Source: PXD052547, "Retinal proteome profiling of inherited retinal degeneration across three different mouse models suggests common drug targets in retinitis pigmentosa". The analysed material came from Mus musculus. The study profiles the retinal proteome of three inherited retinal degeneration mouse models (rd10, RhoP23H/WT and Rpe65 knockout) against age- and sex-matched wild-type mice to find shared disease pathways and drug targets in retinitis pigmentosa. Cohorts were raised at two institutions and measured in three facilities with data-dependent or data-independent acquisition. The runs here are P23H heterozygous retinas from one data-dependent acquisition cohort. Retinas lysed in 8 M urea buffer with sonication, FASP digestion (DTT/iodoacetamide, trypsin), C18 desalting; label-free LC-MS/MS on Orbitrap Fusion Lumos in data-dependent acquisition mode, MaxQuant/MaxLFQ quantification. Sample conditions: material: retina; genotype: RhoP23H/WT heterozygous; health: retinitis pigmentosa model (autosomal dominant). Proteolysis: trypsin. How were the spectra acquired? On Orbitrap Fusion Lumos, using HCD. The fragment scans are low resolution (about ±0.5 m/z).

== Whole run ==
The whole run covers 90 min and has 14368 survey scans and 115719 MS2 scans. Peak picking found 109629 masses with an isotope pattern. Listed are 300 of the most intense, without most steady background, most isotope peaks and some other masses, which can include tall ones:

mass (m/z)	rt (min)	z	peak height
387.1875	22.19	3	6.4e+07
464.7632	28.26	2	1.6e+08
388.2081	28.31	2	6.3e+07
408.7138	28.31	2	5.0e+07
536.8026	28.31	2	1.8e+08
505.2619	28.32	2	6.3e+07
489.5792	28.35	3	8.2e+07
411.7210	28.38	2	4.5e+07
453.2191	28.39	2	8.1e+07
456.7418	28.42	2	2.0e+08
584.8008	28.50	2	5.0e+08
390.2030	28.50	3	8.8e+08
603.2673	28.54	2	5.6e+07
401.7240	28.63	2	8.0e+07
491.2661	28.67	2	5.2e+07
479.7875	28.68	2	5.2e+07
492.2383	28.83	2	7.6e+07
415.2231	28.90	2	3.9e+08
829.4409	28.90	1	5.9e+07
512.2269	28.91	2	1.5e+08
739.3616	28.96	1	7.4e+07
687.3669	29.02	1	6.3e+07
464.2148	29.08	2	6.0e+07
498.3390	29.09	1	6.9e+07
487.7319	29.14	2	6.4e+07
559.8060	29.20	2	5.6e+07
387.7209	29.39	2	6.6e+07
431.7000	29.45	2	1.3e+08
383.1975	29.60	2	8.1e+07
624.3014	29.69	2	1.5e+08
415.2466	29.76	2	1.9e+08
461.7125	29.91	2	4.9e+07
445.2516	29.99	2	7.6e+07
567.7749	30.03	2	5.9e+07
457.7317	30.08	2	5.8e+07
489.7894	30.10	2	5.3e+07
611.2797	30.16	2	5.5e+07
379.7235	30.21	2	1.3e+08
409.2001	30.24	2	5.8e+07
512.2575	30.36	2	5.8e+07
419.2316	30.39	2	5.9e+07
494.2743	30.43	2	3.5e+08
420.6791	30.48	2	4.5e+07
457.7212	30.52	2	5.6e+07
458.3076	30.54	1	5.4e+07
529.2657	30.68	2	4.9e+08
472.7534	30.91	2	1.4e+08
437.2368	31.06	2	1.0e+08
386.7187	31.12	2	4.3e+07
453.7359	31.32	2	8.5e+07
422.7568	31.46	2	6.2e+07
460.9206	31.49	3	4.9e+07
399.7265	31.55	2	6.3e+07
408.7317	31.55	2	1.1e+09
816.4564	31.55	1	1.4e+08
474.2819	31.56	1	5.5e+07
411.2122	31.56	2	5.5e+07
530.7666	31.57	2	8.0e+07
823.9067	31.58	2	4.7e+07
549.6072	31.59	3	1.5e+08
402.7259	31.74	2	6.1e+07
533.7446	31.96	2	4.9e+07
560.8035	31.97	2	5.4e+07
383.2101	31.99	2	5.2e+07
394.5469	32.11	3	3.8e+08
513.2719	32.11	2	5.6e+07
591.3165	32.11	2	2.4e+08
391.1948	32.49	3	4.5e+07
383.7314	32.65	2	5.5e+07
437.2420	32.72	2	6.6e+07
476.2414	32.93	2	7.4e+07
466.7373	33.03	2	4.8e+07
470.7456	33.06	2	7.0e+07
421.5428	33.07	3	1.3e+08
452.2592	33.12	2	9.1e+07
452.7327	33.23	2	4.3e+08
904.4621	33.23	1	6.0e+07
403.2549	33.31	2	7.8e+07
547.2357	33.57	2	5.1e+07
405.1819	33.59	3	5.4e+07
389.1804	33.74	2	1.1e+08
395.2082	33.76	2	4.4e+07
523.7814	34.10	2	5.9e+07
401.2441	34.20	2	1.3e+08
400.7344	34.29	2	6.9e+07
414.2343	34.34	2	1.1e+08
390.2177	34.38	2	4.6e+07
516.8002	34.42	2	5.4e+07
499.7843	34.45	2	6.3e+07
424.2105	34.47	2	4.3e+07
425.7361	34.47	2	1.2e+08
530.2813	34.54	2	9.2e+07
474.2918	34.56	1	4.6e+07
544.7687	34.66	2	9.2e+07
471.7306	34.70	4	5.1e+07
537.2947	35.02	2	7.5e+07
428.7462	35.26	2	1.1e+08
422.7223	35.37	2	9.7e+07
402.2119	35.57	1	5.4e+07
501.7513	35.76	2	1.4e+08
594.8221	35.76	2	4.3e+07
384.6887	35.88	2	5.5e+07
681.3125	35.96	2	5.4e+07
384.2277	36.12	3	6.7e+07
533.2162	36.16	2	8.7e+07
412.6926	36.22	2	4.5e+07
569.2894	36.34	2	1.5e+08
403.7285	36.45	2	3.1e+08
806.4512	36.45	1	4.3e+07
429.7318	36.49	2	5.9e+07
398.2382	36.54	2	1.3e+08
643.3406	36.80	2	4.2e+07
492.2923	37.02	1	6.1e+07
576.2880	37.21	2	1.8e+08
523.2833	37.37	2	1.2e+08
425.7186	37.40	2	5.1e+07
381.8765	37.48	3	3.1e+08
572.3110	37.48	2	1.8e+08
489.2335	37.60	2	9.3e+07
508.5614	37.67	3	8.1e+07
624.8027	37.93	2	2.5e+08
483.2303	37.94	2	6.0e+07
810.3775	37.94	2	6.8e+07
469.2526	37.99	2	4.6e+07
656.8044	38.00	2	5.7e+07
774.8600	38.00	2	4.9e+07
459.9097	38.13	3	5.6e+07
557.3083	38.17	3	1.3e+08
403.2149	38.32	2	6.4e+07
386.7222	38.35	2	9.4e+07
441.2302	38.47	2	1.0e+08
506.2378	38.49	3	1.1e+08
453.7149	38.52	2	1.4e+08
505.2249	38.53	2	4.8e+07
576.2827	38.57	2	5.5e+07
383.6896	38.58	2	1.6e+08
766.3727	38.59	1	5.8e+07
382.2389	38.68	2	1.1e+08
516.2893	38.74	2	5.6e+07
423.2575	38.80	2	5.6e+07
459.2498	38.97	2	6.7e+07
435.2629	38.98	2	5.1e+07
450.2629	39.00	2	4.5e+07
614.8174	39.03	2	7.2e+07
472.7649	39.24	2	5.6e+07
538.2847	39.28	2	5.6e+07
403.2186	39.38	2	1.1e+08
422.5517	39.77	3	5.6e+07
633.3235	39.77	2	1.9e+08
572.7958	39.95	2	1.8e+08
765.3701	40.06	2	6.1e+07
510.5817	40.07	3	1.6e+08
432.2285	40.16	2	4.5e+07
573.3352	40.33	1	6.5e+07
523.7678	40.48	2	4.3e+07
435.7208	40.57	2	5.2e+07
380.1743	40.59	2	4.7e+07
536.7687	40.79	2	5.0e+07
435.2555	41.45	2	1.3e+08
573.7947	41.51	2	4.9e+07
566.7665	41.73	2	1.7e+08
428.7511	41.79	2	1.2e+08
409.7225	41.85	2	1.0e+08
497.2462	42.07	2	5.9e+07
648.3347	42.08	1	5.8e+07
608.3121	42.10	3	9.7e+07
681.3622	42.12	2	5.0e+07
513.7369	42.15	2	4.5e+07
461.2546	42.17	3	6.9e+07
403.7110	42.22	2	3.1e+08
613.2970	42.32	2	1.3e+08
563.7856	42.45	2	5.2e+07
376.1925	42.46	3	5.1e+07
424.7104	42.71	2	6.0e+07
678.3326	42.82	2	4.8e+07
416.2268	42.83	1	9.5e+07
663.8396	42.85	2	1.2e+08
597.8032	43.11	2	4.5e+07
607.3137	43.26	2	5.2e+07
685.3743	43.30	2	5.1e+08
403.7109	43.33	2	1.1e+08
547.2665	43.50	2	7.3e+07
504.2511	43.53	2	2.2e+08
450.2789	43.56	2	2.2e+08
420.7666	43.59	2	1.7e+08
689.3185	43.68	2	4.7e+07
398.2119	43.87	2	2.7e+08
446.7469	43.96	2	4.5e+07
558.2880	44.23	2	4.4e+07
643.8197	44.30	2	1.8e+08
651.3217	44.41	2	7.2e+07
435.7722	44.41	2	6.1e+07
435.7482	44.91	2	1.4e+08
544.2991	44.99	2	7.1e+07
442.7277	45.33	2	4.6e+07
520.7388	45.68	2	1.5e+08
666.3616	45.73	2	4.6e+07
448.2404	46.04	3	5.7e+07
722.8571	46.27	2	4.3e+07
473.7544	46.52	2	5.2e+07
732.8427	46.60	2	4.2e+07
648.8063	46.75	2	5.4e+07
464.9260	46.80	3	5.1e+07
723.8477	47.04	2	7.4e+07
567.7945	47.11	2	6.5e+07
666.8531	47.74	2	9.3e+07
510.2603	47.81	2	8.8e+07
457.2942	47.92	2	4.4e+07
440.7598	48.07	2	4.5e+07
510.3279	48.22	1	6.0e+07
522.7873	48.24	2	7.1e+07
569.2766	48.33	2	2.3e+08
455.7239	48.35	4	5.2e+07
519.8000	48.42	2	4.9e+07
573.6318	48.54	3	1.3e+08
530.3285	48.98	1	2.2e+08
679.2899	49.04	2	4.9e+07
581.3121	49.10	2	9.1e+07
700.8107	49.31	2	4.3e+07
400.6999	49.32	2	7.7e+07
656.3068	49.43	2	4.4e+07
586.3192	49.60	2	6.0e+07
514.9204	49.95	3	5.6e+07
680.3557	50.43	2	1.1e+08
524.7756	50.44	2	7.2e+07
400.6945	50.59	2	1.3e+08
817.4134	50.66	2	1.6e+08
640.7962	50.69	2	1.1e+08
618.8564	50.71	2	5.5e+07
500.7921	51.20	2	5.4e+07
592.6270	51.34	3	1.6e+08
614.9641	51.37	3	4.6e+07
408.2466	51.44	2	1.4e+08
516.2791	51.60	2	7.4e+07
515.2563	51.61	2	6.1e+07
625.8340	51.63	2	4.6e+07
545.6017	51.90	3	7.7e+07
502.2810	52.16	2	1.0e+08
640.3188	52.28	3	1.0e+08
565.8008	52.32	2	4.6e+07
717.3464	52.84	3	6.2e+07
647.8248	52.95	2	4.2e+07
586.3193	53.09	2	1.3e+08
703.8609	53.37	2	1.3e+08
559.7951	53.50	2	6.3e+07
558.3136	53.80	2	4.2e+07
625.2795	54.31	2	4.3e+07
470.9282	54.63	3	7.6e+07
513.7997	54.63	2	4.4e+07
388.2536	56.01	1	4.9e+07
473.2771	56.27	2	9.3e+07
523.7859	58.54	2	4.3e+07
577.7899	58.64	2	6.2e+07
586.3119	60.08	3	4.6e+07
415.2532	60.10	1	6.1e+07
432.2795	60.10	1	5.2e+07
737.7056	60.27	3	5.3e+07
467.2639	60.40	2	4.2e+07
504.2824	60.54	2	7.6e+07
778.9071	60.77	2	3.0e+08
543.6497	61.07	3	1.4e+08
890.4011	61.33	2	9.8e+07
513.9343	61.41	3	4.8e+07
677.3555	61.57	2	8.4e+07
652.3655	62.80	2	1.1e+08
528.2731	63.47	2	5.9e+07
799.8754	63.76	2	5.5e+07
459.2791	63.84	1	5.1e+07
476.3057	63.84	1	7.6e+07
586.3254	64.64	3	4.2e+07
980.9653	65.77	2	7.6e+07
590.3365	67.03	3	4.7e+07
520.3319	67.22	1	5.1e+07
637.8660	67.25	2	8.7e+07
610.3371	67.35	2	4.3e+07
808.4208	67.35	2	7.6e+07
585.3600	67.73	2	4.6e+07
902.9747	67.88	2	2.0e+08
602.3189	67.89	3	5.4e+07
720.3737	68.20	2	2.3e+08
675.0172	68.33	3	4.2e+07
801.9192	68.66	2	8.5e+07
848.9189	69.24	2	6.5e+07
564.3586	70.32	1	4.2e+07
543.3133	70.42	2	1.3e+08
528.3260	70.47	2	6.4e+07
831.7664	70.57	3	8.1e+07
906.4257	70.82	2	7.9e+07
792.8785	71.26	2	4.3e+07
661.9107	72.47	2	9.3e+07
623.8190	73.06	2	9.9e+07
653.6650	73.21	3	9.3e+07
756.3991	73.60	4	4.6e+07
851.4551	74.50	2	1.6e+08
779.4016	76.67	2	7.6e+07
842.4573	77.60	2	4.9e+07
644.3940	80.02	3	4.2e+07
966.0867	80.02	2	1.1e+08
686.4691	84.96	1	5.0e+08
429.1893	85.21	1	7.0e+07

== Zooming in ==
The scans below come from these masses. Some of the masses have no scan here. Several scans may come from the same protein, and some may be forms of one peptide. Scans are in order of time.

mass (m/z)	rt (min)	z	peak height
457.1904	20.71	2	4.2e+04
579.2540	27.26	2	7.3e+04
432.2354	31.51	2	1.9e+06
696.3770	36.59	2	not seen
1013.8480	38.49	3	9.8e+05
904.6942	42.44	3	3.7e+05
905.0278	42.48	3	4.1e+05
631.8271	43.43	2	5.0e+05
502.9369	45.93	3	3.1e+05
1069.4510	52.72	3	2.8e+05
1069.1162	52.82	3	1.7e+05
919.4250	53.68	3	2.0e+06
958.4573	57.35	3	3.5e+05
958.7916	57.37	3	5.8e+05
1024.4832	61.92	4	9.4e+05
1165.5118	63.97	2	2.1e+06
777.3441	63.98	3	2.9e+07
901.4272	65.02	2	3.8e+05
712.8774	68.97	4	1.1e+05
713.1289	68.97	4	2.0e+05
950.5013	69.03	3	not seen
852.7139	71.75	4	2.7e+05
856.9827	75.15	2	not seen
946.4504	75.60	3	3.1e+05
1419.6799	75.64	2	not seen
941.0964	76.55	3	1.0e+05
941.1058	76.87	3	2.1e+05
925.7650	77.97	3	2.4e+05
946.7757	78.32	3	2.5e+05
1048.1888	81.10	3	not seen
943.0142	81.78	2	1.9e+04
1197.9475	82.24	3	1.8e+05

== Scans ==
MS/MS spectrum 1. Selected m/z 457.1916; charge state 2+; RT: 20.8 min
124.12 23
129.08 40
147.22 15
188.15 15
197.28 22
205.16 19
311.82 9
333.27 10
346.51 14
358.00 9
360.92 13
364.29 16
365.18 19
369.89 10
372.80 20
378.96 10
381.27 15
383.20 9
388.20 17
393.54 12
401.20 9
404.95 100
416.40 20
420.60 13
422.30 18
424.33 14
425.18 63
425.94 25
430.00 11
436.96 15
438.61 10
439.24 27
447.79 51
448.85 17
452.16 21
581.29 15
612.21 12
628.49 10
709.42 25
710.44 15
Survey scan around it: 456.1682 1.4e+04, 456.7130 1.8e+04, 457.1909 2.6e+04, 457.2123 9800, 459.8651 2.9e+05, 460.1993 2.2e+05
Peptide call: GM[+15.9949]QEASM[+15.9949]K (prob. 99%)
Labelled peaks: 147.22 (y1), 381.27 (y3), 452.16 (y4), 581.29 (y5), 709.42 (y6), 205.16 (b2), 333.27 (b3), 129.08 (y1-H2O), 447.79 (parent-H2O 2+), 710.44 (y6 iso1)

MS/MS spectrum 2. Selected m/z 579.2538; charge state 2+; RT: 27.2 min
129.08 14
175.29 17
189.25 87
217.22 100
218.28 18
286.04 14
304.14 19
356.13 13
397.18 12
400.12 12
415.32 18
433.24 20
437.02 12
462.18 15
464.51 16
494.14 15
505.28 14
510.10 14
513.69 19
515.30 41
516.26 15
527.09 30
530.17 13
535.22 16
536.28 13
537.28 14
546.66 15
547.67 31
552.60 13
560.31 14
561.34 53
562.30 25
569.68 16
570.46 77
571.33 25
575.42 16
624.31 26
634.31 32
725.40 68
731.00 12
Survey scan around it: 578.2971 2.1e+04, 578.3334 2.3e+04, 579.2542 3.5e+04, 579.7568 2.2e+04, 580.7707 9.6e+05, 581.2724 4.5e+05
Peptide call: SESETSTM[+15.9949]AAK (prob. 99%)
Labelled peaks: 537.28 (y5), 624.31 (y6), 725.40 (y7), 217.22 (b2), 304.14 (b3), 433.24 (b4), 129.08 (y1-H2O), 189.25 (a2), 570.46 (parent-H2O 2+)

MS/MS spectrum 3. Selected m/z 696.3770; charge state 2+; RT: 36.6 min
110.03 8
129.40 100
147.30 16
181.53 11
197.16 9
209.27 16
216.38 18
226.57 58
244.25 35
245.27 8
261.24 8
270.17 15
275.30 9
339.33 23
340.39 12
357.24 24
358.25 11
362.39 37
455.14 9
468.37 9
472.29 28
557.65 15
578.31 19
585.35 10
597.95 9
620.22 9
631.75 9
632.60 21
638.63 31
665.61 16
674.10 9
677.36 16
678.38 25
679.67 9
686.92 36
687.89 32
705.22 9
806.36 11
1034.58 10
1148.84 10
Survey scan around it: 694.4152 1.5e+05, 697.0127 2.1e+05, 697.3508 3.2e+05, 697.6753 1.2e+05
Peptide call: DKLDLEVTDSKK via the M+1 peak (prob. 99%)
Labelled peaks: 147.30 (y1), 275.30 (y2), 362.39 (y3), 578.31 (y5), 677.36 (y6), 806.36 (y7), 1034.58 (y9), 638.63 (y11 2+), 244.25 (b2), 357.24 (b3), 472.29 (b4), 585.35 (b5), 455.14 (b4-NH3), 339.33 (b3-H2O or y6 2+), 686.92 (parent-H2O 2+)

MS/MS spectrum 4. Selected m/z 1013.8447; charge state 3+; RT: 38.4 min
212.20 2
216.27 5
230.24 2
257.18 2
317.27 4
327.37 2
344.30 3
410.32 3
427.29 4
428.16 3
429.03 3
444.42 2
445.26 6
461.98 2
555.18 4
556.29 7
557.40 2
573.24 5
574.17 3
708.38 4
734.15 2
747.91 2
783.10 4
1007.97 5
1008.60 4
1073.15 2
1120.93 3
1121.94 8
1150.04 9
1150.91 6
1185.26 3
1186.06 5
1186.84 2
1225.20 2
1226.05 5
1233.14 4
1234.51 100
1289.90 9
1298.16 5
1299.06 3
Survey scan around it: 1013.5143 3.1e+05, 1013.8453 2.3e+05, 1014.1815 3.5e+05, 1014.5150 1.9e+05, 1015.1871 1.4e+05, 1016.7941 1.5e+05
Peptide call: QTSQQPAGPPAQQRPPPQ[+0.9840]GGPPQPGPGPQR (prob. 30%); alternatively QTSQQPAGPPAQQRPPPQGGPPQ[+0.9840]PGPGPQR (prob. 25%); alternatively QTSQQPAGPPAQQ[+0.9840]RPPPQGGPPQPGPGPQR (prob. 15%); alternatively QTSQQPAGPPAQ[+0.9840]QRPPPQGGPPQPGPGPQR (prob. 15%); alternatively another sequence or form (prob. 15%)
Same sequence; the site is what is uncertain.
Labelled peaks (best match): 708.38 (y7), 783.10 (y16 2+), 1121.94 (y22 2+), 1150.04 (y23 2+), 1234.51 (y25 2+), 1298.16 (y26 2+), 230.24 (b2), 317.27 (b3), 445.26 (b4), 573.24 (b5), 1289.90 (y26-NH3 2+), 212.20 (b2-H2O), 427.29 (b4-H2O), 555.18 (b5-H2O), 556.29 (b5-NH3), 1007.97 (parent-H2O 3+), 557.40 (b5-NH3 iso1)

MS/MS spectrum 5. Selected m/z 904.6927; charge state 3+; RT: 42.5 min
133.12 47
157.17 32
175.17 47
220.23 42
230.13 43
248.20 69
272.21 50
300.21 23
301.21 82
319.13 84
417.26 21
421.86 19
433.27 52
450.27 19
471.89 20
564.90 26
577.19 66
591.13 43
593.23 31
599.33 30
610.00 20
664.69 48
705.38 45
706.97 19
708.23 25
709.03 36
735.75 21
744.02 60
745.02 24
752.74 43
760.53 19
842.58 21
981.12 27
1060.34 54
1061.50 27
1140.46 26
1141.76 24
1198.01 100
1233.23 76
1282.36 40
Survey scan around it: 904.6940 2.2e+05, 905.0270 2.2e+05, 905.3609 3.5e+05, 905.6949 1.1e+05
Peptide call: C[+57.0215]SANC[+57.0215]C[+57.0215]EDTQASMQQVHQC[+57.0215]IER (prob. 99%)
Labelled peaks: 175.17 (y1), 417.26 (y3), 577.19 (y4), 705.38 (y5), 842.58 (y6), 421.86 (y6 2+), 599.33 (y9 2+), 708.23 (y11 2+), 744.02 (y12 2+), 1060.34 (y17 2+), 1140.46 (y18 2+), 1233.23 (y20 2+), 248.20 (b2), 319.13 (b3), 433.27 (b4), 593.23 (b5), 157.17 (y1-H2O), 230.13 (b2-H2O), 301.21 (b3-H2O), 133.12 (a1), 220.23 (a2)

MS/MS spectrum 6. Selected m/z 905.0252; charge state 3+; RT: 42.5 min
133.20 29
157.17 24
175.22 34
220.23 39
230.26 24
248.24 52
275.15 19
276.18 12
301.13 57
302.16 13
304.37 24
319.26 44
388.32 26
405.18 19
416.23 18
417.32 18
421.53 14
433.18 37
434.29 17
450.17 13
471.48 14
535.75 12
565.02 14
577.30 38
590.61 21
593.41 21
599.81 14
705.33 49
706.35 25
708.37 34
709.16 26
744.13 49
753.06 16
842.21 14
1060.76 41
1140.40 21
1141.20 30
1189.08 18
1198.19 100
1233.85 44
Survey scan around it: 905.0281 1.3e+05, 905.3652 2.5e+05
Peptide call: C[+57.0215]SANC[+57.0215]C[+57.0215]EDTQASMQQ[+0.9840]VHQC[+57.0215]IER (prob. 40%); alternatively C[+57.0215]SANC[+57.0215]C[+57.0215]EDTQASMQQVHQC[+57.0215]IER via the M+1 peak (prob. 25%); alternatively C[+57.0215]SANC[+57.0215]C[+57.0215]EDTQASMQ[+0.9840]QVHQC[+57.0215]IER (prob. 20%); alternatively C[+57.0215]SANC[+57.0215]C[+57.0215]EDTQ[+0.9840]ASMQQVHQC[+57.0215]IER (prob. 10%)
Labelled peaks (best match): 175.22 (y1), 304.37 (y2), 577.30 (y4), 705.33 (y5), 471.48 (y7 2+), 535.75 (y8 2+), 599.81 (y9 2+), 744.13 (y12 2+), 1141.20 (y18 2+), 1198.19 (y19 2+), 1233.85 (y20 2+), 248.24 (b2), 319.26 (b3), 433.18 (b4), 593.41 (b5), 753.06 (b6), 157.17 (y1-H2O), 1189.08 (y19-H2O 2+), 301.13 (b3-H2O), 416.23 (b4-NH3), 133.20 (a1), 220.23 (a2), 405.18 (a4), 706.35 (y5 iso1)

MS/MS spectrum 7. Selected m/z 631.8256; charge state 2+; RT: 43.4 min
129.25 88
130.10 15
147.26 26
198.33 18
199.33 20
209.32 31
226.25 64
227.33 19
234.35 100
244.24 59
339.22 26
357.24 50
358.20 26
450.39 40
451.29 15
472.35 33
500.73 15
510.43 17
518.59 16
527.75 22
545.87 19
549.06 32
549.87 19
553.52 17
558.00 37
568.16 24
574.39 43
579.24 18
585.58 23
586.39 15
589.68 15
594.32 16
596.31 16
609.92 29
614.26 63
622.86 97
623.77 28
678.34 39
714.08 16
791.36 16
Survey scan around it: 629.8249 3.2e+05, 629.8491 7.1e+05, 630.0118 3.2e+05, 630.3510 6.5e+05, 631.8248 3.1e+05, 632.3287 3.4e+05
Peptide call: DKLDLEVTDSK (prob. 99%)
Labelled peaks: 147.26 (y1), 234.35 (y2), 450.39 (y4), 678.34 (y6), 791.36 (y7), 510.43 (y9 2+), 574.39 (y10 2+), 244.24 (b2), 357.24 (b3), 472.35 (b4), 585.58 (b5), 129.25 (y1-H2O), 226.25 (b2-H2O), 339.22 (b3-H2O), 622.86 (parent-H2O 2+), 451.29 (y4 iso1)

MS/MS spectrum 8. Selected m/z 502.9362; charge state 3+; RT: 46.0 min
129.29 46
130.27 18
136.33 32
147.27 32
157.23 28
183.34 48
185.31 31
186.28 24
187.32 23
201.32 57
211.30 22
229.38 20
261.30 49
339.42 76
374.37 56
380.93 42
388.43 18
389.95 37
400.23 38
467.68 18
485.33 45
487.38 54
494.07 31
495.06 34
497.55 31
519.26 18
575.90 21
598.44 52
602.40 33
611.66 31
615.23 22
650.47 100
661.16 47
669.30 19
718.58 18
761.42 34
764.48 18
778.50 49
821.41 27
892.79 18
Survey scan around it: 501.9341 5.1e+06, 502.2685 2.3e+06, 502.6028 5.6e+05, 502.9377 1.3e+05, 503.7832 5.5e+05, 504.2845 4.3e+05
Peptide call: GEGGSPLPPREPSVK (prob. 65%); alternatively YEARIQNLEKDK (prob. 5%); alternatively another sequence or form (prob. 30%)
The fragments do not clearly separate these candidates.
Labelled peaks (best match): 147.27 (y1), 374.37 (y10 3+), 661.16 (y13 2+), 485.33 (b6), 598.44 (b7), 129.29 (y1-H2O), 229.38 (y2-NH3), 339.42 (b8-H2O 2+)

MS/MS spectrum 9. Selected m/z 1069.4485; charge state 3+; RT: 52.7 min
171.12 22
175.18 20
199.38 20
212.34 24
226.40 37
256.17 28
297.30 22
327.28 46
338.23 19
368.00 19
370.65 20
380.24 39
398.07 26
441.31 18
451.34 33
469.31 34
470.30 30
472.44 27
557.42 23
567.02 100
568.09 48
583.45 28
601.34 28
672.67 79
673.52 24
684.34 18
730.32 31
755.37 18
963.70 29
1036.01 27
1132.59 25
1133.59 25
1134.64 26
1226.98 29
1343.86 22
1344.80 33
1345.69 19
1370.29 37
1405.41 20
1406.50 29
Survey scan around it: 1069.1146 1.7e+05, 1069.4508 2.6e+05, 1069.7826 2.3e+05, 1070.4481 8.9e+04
Peptide call: TPGAAASGAAAASEDGSC[+57.0215]GC[+57.0215]LPN[+0.9840]PGTFEEC[+57.0215]HR (prob. 60%); alternatively TPGAAASGAAAASEDGSC[+57.0215]GC[+57.0215]LPNPGTFEEC[+57.0215]HR via the M+1 peak (prob. 20%); alternatively another sequence or form (prob. 20%)
The extra dalton could be deamidation or an isotope peak.
Labelled peaks (best match): 175.18 (y1), 472.44 (y3), 601.34 (y4), 730.32 (y5), 1132.59 (y9), 567.02 (y9 2+), 1344.80 (y11), 1226.98 (y22 2+), 1405.41 (y27 2+), 1036.01 (y31 3+), 256.17 (b3), 327.28 (b4), 469.31 (b6), 684.34 (b9), 755.37 (b10), 557.42 (b14 2+), 380.24 (b5-H2O), 451.34 (b6-H2O), 171.12 (a2), 441.31 (a6), 1345.69 (y11 iso1)

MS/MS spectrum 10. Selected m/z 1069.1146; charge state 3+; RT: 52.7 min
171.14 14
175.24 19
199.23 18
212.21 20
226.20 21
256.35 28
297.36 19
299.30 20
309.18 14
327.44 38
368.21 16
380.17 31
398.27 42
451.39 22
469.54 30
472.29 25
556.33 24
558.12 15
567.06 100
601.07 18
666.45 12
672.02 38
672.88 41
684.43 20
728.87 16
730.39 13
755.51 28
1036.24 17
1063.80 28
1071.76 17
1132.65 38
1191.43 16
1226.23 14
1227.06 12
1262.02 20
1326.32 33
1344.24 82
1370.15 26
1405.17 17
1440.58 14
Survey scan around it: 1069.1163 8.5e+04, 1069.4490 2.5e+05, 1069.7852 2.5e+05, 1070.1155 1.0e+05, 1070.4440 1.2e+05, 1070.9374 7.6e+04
Peptide call: TPGAAASGAAAASEDGSC[+57.0215]GC[+57.0215]LPNPGTFEEC[+57.0215]HR (prob. 90%)
Labelled peaks: 175.24 (y1), 472.29 (y3), 730.39 (y5), 1132.65 (y9), 567.06 (y9 2+), 728.87 (y12 2+), 1226.23 (y22 2+), 1440.58 (y28 2+), 199.23 (b2), 256.35 (b3), 327.44 (b4), 398.27 (b5), 556.33 (b7), 684.43 (b9), 755.51 (b10), 309.18 (b4-H2O), 451.39 (b6-H2O), 666.45 (b9-H2O), 171.14 (a2), 299.30 (a4)

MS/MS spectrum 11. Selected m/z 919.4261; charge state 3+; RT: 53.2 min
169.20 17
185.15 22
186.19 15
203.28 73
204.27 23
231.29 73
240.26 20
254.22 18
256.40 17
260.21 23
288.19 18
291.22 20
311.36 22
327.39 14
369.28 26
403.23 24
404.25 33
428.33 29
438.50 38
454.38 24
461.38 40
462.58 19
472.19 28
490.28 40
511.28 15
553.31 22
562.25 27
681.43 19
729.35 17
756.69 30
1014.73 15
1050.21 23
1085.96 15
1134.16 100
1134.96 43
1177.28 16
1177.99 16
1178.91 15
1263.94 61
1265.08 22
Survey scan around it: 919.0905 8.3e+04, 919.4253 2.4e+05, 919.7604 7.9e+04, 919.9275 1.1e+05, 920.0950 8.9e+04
Peptide call: TEGDSPAAALSPQMHQEPVQ[+0.9840]QDFSGK (prob. 35%); alternatively TEGDSPAAALSPQMHQEPVQQDFSGK via the M+1 peak (prob. 35%); alternatively TEGDSPAAALSPQ[+0.9840]MHQEPVQQDFSGK (prob. 10%); alternatively TEGDSPAAALSPQMHQ[+0.9840]EPVQQDFSGK (prob. 5%)
Labelled peaks (best match): 291.22 (y3), 438.50 (y4), 553.31 (y5), 681.43 (y6), 1014.73 (y18 2+), 1050.21 (y19 2+), 1085.96 (y20 2+), 1134.16 (y21 2+), 756.69 (y21 3+), 1177.99 (y22 2+), 1263.94 (y24 2+), 231.29 (b2), 288.19 (b3), 403.23 (b4), 490.28 (b5), 729.35 (b8), 472.19 (b5-H2O), 203.28 (a2), 260.21 (a3)

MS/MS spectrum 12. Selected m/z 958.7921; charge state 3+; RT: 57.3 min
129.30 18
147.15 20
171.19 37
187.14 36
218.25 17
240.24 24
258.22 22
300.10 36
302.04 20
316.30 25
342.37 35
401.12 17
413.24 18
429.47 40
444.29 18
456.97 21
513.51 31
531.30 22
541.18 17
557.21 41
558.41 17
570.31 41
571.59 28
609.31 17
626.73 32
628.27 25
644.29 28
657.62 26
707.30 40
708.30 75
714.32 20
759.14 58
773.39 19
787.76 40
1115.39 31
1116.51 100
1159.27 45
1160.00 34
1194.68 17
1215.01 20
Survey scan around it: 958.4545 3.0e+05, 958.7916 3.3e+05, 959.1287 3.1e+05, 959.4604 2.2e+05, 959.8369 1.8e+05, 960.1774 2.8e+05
Peptide call: IGEEQSPEDAEDGPPELLFIHGGHTAK via the M+1 peak (prob. 90%)
Labelled peaks: 147.15 (y1), 218.25 (y2), 513.51 (y5), 570.31 (y6), 707.30 (y7), 541.18 (y10 2+), 759.14 (y14 2+), 787.76 (y15 2+), 1115.39 (y21 2+), 1159.27 (y22 2+), 773.39 (y22 3+), 171.19 (b2), 300.10 (b3), 557.21 (b5), 644.29 (b6), 302.04 (y3-NH3), 401.12 (a4)

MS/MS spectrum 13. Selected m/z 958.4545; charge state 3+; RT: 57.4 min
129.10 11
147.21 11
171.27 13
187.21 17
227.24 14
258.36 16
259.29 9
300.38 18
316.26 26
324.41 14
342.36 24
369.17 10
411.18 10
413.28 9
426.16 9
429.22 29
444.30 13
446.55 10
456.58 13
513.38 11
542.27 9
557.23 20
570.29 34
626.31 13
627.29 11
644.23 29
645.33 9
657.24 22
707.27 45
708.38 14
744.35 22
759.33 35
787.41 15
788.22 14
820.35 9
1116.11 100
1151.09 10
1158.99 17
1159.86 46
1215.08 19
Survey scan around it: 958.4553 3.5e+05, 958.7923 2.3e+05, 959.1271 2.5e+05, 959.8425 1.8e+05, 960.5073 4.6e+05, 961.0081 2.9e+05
Peptide call: IGEEQSPEDAEDGPPELLFIHGGHTAK (prob. 99%)
Labelled peaks: 147.21 (y1), 513.38 (y5), 570.29 (y6), 707.27 (y7), 820.35 (y8), 759.33 (y14 2+), 787.41 (y15 2+), 744.35 (y21 3+), 1158.99 (y22 2+), 429.22 (b4), 557.23 (b5), 644.23 (b6), 129.10 (y1-H2O), 411.18 (b4-H2O), 626.31 (b6-H2O), 645.33 (b6 iso1), 708.38 (y7 iso1)

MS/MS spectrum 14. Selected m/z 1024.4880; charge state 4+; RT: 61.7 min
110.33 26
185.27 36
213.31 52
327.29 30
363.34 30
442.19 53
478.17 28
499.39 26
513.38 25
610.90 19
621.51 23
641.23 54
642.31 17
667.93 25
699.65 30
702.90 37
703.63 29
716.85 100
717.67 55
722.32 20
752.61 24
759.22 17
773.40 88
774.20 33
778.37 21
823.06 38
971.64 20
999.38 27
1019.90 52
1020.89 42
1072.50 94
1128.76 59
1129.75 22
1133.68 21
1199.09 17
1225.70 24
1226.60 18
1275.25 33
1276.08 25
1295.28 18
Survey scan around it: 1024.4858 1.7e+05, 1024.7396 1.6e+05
Peptide call: LVLGTHTSDEQNHLVIASVQLPNDDAQFDASHYDSEK via the M+1 peak (prob. 65%); alternatively LVLGTHTSDEQNHLVIASVQ[+0.9840]LPNDDAQFDASHYDSEK (prob. 10%); alternatively LVLGTHTSDEQNHLVIASVQLPNDDAQ[+0.9840]FDASHYDSEK (prob. 5%); alternatively another sequence or form (prob. 20%)
Labelled peaks (best match): 363.34 (y3), 478.17 (y4), 641.23 (y5), 778.37 (y6), 699.65 (y12 2+), 1133.68 (y20 2+), 1275.25 (y23 2+), 213.31 (b2), 621.51 (b6), 722.32 (b7), 716.85 (b13 2+), 773.40 (b14 2+), 823.06 (b15 2+), 1072.50 (b20 2+), 1128.76 (b21 2+), 185.27 (a2), 1019.90 (parent-H2O 4+), 110.33 (immonium H), 642.31 (y5 iso1)

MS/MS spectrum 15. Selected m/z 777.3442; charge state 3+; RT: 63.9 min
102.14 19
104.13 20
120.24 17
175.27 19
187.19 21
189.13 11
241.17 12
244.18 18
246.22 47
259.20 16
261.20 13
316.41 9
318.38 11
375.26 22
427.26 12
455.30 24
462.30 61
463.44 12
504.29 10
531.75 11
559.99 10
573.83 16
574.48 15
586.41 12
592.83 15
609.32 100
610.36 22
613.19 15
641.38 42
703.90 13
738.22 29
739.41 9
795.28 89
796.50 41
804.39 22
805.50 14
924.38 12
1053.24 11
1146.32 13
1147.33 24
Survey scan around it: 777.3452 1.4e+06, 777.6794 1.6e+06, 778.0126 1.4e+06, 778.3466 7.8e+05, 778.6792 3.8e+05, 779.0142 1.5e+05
Peptide call: AFVHWYVGEGMEEGEFSEAR (prob. 99%)
Labelled peaks: 175.27 (y1), 246.22 (y2), 375.26 (y3), 462.30 (y4), 609.32 (y5), 795.28 (y7), 924.38 (y8), 592.83 (y10 2+), 318.38 (b3), 455.30 (b4), 641.38 (b5), 804.39 (b6), 573.83 (b10 2+), 703.90 (b12 2+), 427.26 (a4), 104.13 (immonium M), 120.24 (immonium F), 463.44 (y4 iso1), 610.36 (y5 iso1), 805.50 (b6 iso1)

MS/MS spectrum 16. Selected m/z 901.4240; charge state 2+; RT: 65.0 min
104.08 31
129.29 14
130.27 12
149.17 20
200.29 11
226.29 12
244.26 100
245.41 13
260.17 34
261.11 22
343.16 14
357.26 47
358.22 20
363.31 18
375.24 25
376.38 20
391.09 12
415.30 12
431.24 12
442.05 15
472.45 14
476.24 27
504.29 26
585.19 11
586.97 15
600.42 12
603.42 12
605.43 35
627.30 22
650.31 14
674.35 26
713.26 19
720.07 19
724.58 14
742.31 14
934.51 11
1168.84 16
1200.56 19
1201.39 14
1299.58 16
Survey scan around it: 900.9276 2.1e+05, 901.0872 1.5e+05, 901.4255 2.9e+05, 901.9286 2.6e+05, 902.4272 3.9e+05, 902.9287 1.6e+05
Peptide call: MQDTSASFGYQ[+0.9840]LDLPK (prob. 70%); alternatively MQDTSASFGYQLDLPK via the M+1 peak (prob. 20%); alternatively another sequence or form (prob. 10%)
The extra dalton could be deamidation or an isotope peak.
Labelled peaks (best match): 244.26 (y2), 357.26 (y3), 472.45 (y4), 934.51 (y8), 585.19 (y10 2+), 260.17 (b2), 375.24 (b3), 476.24 (b4), 226.29 (y2-H2O), 1200.56 (b11-NH3), 1201.39 (b11-NH3 iso1)

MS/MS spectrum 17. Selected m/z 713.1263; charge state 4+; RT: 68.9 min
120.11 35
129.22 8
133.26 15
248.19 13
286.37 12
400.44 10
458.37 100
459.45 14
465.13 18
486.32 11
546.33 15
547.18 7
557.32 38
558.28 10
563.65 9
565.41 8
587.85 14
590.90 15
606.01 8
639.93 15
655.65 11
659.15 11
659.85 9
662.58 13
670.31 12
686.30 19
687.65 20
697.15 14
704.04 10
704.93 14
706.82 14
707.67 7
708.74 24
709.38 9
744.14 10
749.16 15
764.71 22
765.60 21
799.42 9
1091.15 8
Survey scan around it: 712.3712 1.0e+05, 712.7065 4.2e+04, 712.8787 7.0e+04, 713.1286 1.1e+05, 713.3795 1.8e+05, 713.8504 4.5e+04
Peptide call: SRDVEVLEGKPIYVDC[+57.0215]FGNLVPLTK via the M+1 peak (prob. 55%); alternatively SRDVEVLEGKPIYVDC[+57.0215]FGN[+0.9840]LVPLTK (prob. 30%); alternatively another sequence or form (prob. 15%)
Labelled peaks (best match): 248.19 (y2), 458.37 (y4), 557.32 (y5), 686.30 (b6), 799.42 (b7), 400.44 (b7 2+), 465.13 (b8 2+), 606.01 (b11 2+), 662.58 (b12 2+), 744.14 (b13 2+), 670.31 (y6 or b17 3+), 708.74 (parent-H2O 4+), 120.11 (immonium F), 459.45 (y4 iso1), 558.28 (y5 iso1)

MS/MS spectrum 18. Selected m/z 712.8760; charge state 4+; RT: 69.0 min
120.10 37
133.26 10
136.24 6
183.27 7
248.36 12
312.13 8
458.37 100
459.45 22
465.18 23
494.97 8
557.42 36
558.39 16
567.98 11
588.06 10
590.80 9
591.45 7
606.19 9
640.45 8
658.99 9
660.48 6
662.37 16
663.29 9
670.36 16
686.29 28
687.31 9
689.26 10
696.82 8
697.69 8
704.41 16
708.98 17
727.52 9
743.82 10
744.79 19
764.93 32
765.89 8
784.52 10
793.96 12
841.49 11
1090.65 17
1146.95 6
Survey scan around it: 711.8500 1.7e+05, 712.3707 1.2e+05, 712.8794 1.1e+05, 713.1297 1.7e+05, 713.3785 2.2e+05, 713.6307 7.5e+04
Peptide call: SRDVEVLEGKPIYVDC[+57.0215]FGNLVPLTK (prob. 99%)
Labelled peaks: 248.36 (y2), 458.37 (y4), 557.42 (y5), 784.52 (y7), 841.49 (y8), 494.97 (y9 2+), 686.29 (b6), 465.18 (b8 2+), 606.19 (b11 2+), 662.37 (b12 2+), 743.82 (b13 2+), 567.98 (b15 3+), 689.26 (b18 3+), 1146.95 (b20 2+), 764.93 (b20 3+), 670.36 (y6 or b17 3+), 120.10 (immonium F), 136.24 (immonium Y), 459.45 (y4 iso1), 558.39 (y5 iso1), 687.31 (b6 iso1)

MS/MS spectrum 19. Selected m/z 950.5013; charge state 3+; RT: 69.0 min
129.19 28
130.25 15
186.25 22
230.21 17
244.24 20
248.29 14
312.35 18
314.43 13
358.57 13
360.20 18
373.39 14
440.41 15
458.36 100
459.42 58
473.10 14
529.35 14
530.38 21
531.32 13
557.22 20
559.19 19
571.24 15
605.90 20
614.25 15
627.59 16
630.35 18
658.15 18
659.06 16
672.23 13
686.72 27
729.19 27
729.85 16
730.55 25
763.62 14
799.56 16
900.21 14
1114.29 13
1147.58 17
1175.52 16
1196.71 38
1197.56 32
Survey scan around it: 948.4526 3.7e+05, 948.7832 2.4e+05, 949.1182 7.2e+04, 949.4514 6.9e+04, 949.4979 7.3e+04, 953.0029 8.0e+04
Peptide call: SRDVEVLEGKPIYVDC[+57.0215]FGNLVPLTK via the M+1 peak (prob. 55%); alternatively another sequence or form (prob. 45%)
Labelled peaks: 248.29 (y2), 763.62 (y13 2+), 244.24 (b2), 799.56 (b7), 605.90 (b11 2+), 129.19 (y1-H2O), 440.41 (y4-H2O or b4-H2O), 458.36 (y4 or b4)

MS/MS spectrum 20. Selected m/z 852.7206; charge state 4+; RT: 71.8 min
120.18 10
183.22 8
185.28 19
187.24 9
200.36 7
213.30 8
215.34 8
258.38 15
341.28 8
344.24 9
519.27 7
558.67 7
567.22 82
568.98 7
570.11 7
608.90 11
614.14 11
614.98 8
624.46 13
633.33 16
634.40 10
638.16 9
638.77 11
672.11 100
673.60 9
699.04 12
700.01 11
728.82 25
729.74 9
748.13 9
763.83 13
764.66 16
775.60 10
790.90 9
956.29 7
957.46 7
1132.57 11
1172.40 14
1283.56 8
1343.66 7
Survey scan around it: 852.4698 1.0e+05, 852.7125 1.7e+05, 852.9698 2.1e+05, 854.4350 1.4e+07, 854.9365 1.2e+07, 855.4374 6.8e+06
Peptide call: LTFFNSTLNTSGLVAQGEALPIPGAHRPGLVTK via the M+1 peak (prob. 35%); alternatively another sequence or form (prob. 65%)
Labelled peaks: 1132.57 (y11), 567.22 (y11 2+), 672.11 (y13 2+), 728.82 (y14 2+), 763.83 (y15 2+), 638.16 (y19 3+), 790.90 (y24 3+), 215.34 (b2), 1283.56 (b12), 699.04 (b13 2+), 344.24 (b3-H2O), 187.24 (a2), 614.14 (y6 or b11 2+), 120.18 (immonium F)

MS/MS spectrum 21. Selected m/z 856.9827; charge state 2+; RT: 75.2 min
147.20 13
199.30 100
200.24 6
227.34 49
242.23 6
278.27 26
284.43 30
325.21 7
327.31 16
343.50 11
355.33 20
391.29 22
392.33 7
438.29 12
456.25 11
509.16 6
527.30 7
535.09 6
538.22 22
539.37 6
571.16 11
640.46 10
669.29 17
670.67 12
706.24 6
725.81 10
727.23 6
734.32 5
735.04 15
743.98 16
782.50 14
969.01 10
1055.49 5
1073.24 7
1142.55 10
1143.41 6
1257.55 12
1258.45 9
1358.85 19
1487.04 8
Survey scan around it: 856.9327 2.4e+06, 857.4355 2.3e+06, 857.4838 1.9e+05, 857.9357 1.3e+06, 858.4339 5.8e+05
Peptide call: AITIAGIPQSIIEC[+57.0215]VK (prob. 15%); alternatively GDIGQ[+0.9840]VRQILEKVEK (prob. 15%); alternatively GDIGQVRQILEKVEK via the M+1 peak (prob. 10%); alternatively another sequence or form (prob. 60%)
Labelled peaks (best match): 147.20 (y1), 535.09 (y4), 527.30 (b6), 640.46 (b7), 1055.49 (y9-H2O), 509.16 (b6-H2O)

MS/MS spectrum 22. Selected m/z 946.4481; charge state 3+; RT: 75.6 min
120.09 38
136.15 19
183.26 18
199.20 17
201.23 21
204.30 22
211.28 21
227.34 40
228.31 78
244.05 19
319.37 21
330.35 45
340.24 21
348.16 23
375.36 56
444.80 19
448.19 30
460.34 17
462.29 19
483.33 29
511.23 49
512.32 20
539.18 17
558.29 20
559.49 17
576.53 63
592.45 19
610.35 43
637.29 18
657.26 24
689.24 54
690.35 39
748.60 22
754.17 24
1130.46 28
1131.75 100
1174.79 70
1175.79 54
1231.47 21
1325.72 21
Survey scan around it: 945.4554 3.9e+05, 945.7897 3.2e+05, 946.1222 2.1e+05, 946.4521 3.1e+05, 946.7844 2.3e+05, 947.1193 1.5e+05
Peptide call: VTFYVNENGQC[+57.0215]SLTTITGYLQEDGK (prob. 90%)
Labelled peaks: 204.30 (y2), 319.37 (y3), 448.19 (y4), 576.53 (y5), 689.24 (y6), 1325.72 (y12), 201.23 (b2), 348.16 (b3), 511.23 (b4), 610.35 (b5), 1131.75 (b20 2+), 558.29 (y5-H2O), 183.26 (b2-H2O), 592.45 (b5-H2O), 483.33 (a4), 120.09 (immonium F), 136.15 (immonium Y), 512.32 (b4 iso1)

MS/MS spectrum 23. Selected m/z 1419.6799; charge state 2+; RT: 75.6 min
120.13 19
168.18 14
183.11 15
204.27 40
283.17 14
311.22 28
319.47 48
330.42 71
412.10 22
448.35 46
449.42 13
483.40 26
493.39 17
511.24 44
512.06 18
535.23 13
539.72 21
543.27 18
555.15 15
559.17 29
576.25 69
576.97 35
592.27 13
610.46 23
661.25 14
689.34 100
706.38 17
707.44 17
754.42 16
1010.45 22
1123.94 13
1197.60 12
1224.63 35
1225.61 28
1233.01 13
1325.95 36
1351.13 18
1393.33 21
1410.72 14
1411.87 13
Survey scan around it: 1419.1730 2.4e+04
Peptide call: VTFYVNENGQC[+57.0215]SLTTITGYLQEDGK via the M+1 peak (prob. 75%); alternatively VTFYVNEN[+0.9840]GQC[+57.0215]SLTTITGYLQEDGK (prob. 10%); alternatively another sequence or form (prob. 15%)
The extra dalton could be deamidation or an isotope peak.
Labelled peaks (best match): 204.27 (y2), 319.47 (y3), 448.35 (y4), 576.25 (y5), 689.34 (y6), 1010.45 (y9), 1224.63 (y11), 1325.95 (y12), 511.24 (b4), 610.46 (b5), 559.17 (y5-NH3), 754.42 (y14-H2O 2+), 183.11 (b2-H2O), 330.42 (b3-H2O), 493.39 (b4-H2O), 592.27 (b5-H2O), 706.38 (b6-H2O), 707.44 (b6-NH3), 483.40 (a4), 120.13 (immonium F), 449.42 (y4 iso1), 512.06 (b4 iso1), 1225.61 (y11 iso1)

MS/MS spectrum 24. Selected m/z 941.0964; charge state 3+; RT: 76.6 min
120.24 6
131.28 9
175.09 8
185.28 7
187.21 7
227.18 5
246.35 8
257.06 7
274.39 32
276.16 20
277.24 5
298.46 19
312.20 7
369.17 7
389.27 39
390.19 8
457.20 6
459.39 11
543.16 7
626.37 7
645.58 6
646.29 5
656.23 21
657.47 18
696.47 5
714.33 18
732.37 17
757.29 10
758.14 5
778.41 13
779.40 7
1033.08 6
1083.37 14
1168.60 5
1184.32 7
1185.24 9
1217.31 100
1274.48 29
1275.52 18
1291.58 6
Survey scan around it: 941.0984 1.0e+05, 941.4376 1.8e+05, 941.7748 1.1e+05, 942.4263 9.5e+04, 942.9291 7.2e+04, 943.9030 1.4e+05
Peptide call: IC[+57.0215]DPGLTSFEPEALGN[+0.9840]LVEGM[+15.9949]DFHR (prob. 80%); alternatively another sequence or form (prob. 20%)
Labelled peaks: 175.09 (y1), 312.20 (y2), 459.39 (y3), 778.41 (y6), 1291.58 (y11), 646.29 (y11 2+), 1033.08 (y18 2+), 1083.37 (y19 2+), 1168.60 (y21 2+), 1217.31 (y22 2+), 274.39 (b2), 389.27 (b3), 543.16 (b5), 656.23 (b6), 757.29 (b7), 1274.48 (y23 2+ or y11-NH3), 120.24 (immonium F), 390.19 (b3 iso1), 758.14 (b7 iso1), 779.40 (y6 iso1)

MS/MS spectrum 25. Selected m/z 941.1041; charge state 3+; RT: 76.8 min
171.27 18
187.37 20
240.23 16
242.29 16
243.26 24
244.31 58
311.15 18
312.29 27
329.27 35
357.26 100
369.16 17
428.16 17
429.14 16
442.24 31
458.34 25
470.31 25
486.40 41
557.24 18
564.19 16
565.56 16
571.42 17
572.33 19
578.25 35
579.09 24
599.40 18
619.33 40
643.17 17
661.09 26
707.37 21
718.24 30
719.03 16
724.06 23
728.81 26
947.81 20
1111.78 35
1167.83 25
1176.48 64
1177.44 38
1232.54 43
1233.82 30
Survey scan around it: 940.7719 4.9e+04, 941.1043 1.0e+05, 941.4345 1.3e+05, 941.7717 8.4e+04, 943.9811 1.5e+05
Peptide call: IGGELEEQAVMLDDFSHELESTQSR via the M+1 peak (prob. 85%); alternatively another sequence or form (prob. 15%)
Labelled peaks: 578.25 (y5), 707.37 (y6), 661.09 (y11 2+), 718.24 (y12 2+), 947.81 (y16 2+), 1111.78 (y19 2+), 1176.48 (y20 2+), 1232.54 (y21 2+), 171.27 (b2), 357.26 (b4), 470.31 (b5), 599.40 (b6), 329.27 (a4)

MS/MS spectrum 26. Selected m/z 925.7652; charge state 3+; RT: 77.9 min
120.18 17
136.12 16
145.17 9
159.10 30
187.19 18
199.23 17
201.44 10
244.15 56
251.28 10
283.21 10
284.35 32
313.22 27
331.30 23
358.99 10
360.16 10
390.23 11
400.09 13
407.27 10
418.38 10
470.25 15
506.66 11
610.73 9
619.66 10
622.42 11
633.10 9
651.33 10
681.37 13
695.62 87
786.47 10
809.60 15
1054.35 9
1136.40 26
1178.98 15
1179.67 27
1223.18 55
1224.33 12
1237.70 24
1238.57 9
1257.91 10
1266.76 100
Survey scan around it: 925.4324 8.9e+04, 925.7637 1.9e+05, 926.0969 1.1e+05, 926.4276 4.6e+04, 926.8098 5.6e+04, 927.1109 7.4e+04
Peptide call: SGVSSSYVEEMYFAWLENPQSVHK via the M+1 peak (prob. 65%); alternatively SGVSSSYVEEMYFAWLEN[+0.9840]PQSVHK (prob. 5%); alternatively another sequence or form (prob. 30%)
The extra dalton could be deamidation or an isotope peak.
Labelled peaks (best match): 284.35 (y2), 470.25 (y4), 695.62 (y6), 809.60 (y7), 1237.70 (y10), 619.66 (y10 2+), 1054.35 (y17 2+), 1178.98 (y19 2+), 145.17 (b2), 244.15 (b3), 331.30 (b4), 418.38 (b5), 313.22 (b4-H2O), 390.23 (a5), 651.33 (b12-H2O 2+ or b7-NH3), 120.18 (immonium F), 136.12 (immonium Y), 159.10 (immonium W), 1238.57 (y10 iso1)

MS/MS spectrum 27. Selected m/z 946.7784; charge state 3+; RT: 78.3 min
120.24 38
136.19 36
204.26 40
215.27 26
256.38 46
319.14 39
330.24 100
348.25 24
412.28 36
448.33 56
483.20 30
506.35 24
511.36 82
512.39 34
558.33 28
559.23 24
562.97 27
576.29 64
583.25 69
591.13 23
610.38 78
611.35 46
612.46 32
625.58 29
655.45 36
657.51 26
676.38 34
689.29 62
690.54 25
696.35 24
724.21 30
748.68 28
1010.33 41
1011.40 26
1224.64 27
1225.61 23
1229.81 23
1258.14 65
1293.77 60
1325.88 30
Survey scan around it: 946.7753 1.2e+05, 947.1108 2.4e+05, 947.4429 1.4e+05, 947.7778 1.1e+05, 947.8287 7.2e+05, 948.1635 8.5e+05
Compared with scan 22, this peptide measures about 0.99 Da heavier. Recurring here: scan 22's b4, b5, y2, y3, y4, y5, y6 and y12.
Peptide call: VTFYVNEN[+0.9840]GQC[+57.0215]SLTTITGYLQEDGK (prob. 55%); alternatively VTFYVNENGQC[+57.0215]SLTTITGYLQEDGK via the M+1 peak (prob. 30%); alternatively VTFYVNENGQ[+0.9840]C[+57.0215]SLTTITGYLQEDGK (prob. 10%)
Labelled peaks (best match): 204.26 (y2), 319.14 (y3), 448.33 (y4), 576.29 (y5), 689.29 (y6), 1010.33 (y9), 1224.64 (y11), 1325.88 (y12), 348.25 (b3), 511.36 (b4), 610.38 (b5), 724.21 (b6), 657.51 (b11 2+), 558.33 (y5-H2O), 330.24 (b3-H2O), 748.68 (b13-H2O 2+), 696.35 (a6), 120.24 (immonium F), 136.19 (immonium Y), 512.39 (b4 iso1), 1011.40 (y9 iso1), 1225.61 (y11 iso1)

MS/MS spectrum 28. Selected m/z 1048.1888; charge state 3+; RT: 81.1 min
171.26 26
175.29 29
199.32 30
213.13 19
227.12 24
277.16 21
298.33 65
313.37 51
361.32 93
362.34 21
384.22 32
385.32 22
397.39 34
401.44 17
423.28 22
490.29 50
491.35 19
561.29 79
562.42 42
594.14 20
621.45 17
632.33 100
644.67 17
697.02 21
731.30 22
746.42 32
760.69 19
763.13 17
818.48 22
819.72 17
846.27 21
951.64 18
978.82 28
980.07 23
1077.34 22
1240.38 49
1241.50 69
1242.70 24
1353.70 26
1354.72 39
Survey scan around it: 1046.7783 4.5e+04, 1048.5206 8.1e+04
Peptide call: VVNAPIFHVNADDPEAVIYVC[+57.0215]SVAAEWR via the M+1 peak (prob. 85%); alternatively another sequence or form (prob. 15%)
Labelled peaks: 175.29 (y1), 361.32 (y2), 490.29 (y3), 561.29 (y4), 632.33 (y5), 731.30 (y6), 818.48 (y7), 1077.34 (y9), 1240.38 (y10), 1353.70 (y11), 199.32 (b2), 313.37 (b3), 384.22 (b4), 697.02 (b13 2+), 951.64 (b18 2+), 171.26 (a2), 362.34 (y2 iso1), 491.35 (y3 iso1)

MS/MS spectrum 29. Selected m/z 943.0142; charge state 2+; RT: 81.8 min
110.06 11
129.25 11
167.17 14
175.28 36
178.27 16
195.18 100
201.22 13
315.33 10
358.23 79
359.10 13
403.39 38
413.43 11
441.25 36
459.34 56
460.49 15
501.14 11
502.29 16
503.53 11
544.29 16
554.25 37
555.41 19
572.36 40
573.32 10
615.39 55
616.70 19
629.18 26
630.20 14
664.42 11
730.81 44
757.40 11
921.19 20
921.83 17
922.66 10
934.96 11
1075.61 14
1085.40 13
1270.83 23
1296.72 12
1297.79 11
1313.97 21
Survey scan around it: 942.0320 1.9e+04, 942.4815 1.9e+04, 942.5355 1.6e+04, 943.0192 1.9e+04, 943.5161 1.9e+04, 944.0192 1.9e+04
Peptide call: GHYTIGK[+43.0058]EIIDLVLDR (prob. 90%)
Labelled peaks: 175.28 (y1), 403.39 (y3), 502.29 (y4), 615.39 (y5), 730.81 (y6), 1313.97 (y11), 195.18 (b2), 358.23 (b3), 459.34 (b4), 572.36 (b5), 1270.83 (b11), 1296.72 (y11-NH3), 441.25 (b4-H2O), 554.25 (b5-H2O), 167.17 (a2), 544.29 (a5), 629.18 (y10 2+ or b6), 934.96 (parent-NH3 2+), 110.06 (immonium H), 359.10 (b3 iso1), 460.49 (b4 iso1), 573.32 (b5 iso1), 1297.79 (y11-NH3 iso1)

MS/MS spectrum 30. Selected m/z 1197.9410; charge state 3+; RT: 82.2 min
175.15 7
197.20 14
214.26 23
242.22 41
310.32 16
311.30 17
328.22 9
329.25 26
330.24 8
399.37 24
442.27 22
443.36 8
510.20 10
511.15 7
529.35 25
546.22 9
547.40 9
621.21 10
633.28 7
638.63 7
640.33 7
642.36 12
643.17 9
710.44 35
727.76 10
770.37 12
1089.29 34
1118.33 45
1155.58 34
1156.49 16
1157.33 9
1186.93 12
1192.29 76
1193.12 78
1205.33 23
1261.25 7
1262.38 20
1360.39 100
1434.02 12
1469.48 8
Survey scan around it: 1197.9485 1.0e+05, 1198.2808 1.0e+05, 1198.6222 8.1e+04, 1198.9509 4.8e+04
Peptide call: QLSPTEAFPVLVGDMDNSGSLN[+0.9840]AQVIHQLSPGLR (prob. 30%); alternatively QLSPTEAFPVLVGDMDNSGSLNAQ[+0.9840]VIHQLSPGLR (prob. 25%); alternatively QLSPTEAFPVLVGDMDN[+0.9840]SGSLNAQVIHQLSPGLR (prob. 15%); alternatively QLSPTEAFPVLVGDMDNSGSLNAQVIHQ[+0.9840]LSPGLR (prob. 10%); alternatively another sequence or form (prob. 20%)
Same sequence; the site is what is uncertain.
Labelled peaks (best match): 175.15 (y1), 442.27 (y4), 529.35 (y5), 642.36 (y6), 770.37 (y7), 1205.33 (y23 2+), 242.22 (b2), 329.25 (b3), 328.22 (y3-NH3), 311.30 (b3-H2O), 510.20 (b5-NH3), 710.44 (b7-NH3), 214.26 (a2), 1155.58 (y22 2+ or y33 3+), 1192.29 (parent-H2O 3+), 443.36 (y4 iso1)

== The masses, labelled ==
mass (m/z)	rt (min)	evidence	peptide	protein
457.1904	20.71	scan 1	GM[+15.9949]QEASM[+15.9949]K	Amph
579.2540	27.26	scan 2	SESETSTM[+15.9949]AAK	Ark2n
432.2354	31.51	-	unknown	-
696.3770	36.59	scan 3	DKLDLEVTDSKK via the M+1 peak	Uso1
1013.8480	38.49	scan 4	QTSQQPAGPPAQQRPPPQ[+0.9840]GGPPQPGPGPQR (only a guess)	Syn1, if the peptide is right
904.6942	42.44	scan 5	C[+57.0215]SANC[+57.0215]C[+57.0215]EDTQASMQQVHQC[+57.0215]IER	Fam136a
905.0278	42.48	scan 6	C[+57.0215]SANC[+57.0215]C[+57.0215]EDTQASMQQ[+0.9840]VHQC[+57.0215]IER (modification uncertain)	Fam136a
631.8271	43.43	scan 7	DKLDLEVTDSK	Uso1
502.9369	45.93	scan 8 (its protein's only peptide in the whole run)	GEGGSPLPPREPSVK (uncertain)	Znf516, if the peptide is right (rests on one peptide)
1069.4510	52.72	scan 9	TPGAAASGAAAASEDGSC[+57.0215]GC[+57.0215]LPN[+0.9840]PGTFEEC[+57.0215]HR (uncertain)	Tomm40, if the peptide is right
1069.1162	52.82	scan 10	TPGAAASGAAAASEDGSC[+57.0215]GC[+57.0215]LPNPGTFEEC[+57.0215]HR	Tomm40
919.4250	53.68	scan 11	TEGDSPAAALSPQMHQEPVQ[+0.9840]QDFSGK (modification uncertain)	Ank2
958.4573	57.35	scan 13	IGEEQSPEDAEDGPPELLFIHGGHTAK	Rbbp4
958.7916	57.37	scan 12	IGEEQSPEDAEDGPPELLFIHGGHTAK via the M+1 peak	Rbbp4
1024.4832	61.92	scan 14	LVLGTHTSDEQNHLVIASVQLPNDDAQFDASHYDSEK via the M+1 peak (uncertain)	Rbbp4, if the peptide is right
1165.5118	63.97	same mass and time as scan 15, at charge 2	AFVHWYVGEGMEEGEFSEAR	Tuba1a (or a close relative)
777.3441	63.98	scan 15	AFVHWYVGEGMEEGEFSEAR	Tuba1a (or a close relative)
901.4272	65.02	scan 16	MQDTSASFGYQ[+0.9840]LDLPK (uncertain)	Tomm40
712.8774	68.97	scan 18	SRDVEVLEGKPIYVDC[+57.0215]FGNLVPLTK	Ank2
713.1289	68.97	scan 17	SRDVEVLEGKPIYVDC[+57.0215]FGNLVPLTK via the M+1 peak (modification uncertain)	Ank2
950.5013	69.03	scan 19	SRDVEVLEGKPIYVDC[+57.0215]FGNLVPLTK via the M+1 peak (uncertain)	Ank2, if the peptide is right
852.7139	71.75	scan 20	LTFFNSTLNTSGLVAQGEALPIPGAHRPGLVTK via the M+1 peak (only a guess)	Aldh1l1, if the peptide is right
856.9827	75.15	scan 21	AITIAGIPQSIIEC[+57.0215]VK (only a guess)	Pcbp2, if the peptide is right
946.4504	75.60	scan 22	VTFYVNENGQC[+57.0215]SLTTITGYLQEDGK	Obp1a
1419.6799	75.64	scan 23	VTFYVNENGQC[+57.0215]SLTTITGYLQEDGK via the M+1 peak (uncertain)	Obp1a
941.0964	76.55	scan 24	IC[+57.0215]DPGLTSFEPEALGN[+0.9840]LVEGM[+15.9949]DFHR (uncertain)	Camk2b, if the peptide is right
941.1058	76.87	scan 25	IGGELEEQAVMLDDFSHELESTQSR via the M+1 peak	Stx6
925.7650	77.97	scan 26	SGVSSSYVEEMYFAWLENPQSVHK via the M+1 peak (uncertain)	Ogdhl, if the peptide is right
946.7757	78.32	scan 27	VTFYVNEN[+0.9840]GQC[+57.0215]SLTTITGYLQEDGK (modification uncertain)	Obp1a
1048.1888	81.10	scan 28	VVNAPIFHVNADDPEAVIYVC[+57.0215]SVAAEWR via the M+1 peak	Ogdhl
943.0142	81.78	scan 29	GHYTIGK[+43.0058]EIIDLVLDR	Tuba1a (or a close relative)
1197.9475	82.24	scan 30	QLSPTEAFPVLVGDMDNSGSLN[+0.9840]AQVIHQLSPGLR (site uncertain)	Tomm40

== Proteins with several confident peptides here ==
- Scans 3 and 7: 2 peptides of General vesicular transport factor p115 (Uso1, Q9Z1Z0). These scans cover residues 893-904 of its 959 residues.
- Scans 10, 16 and 30: 3 peptides of Mitochondrial import receptor subunit TOM40 homolog (Tomm40, Q9QYA2). These scans cover residues 57-88, 140-173 and 294-309 of its 361 residues. Scan 9 may belong here too.
- Scans 11, 17 and 18: 2 peptides of Ankyrin-2 (Ank2, Q8C8R3). These scans cover residues 1337-1361 and 3682-3707 of its 3898 residues. Scan 19 may belong here too.
- Scans 15 and 29: 2 peptides of Tubulin alpha-1A chain (Tuba1a, P68369). These scans cover residues 106-121 and 403-422 of its 451 residues. Each could also come from a close relative.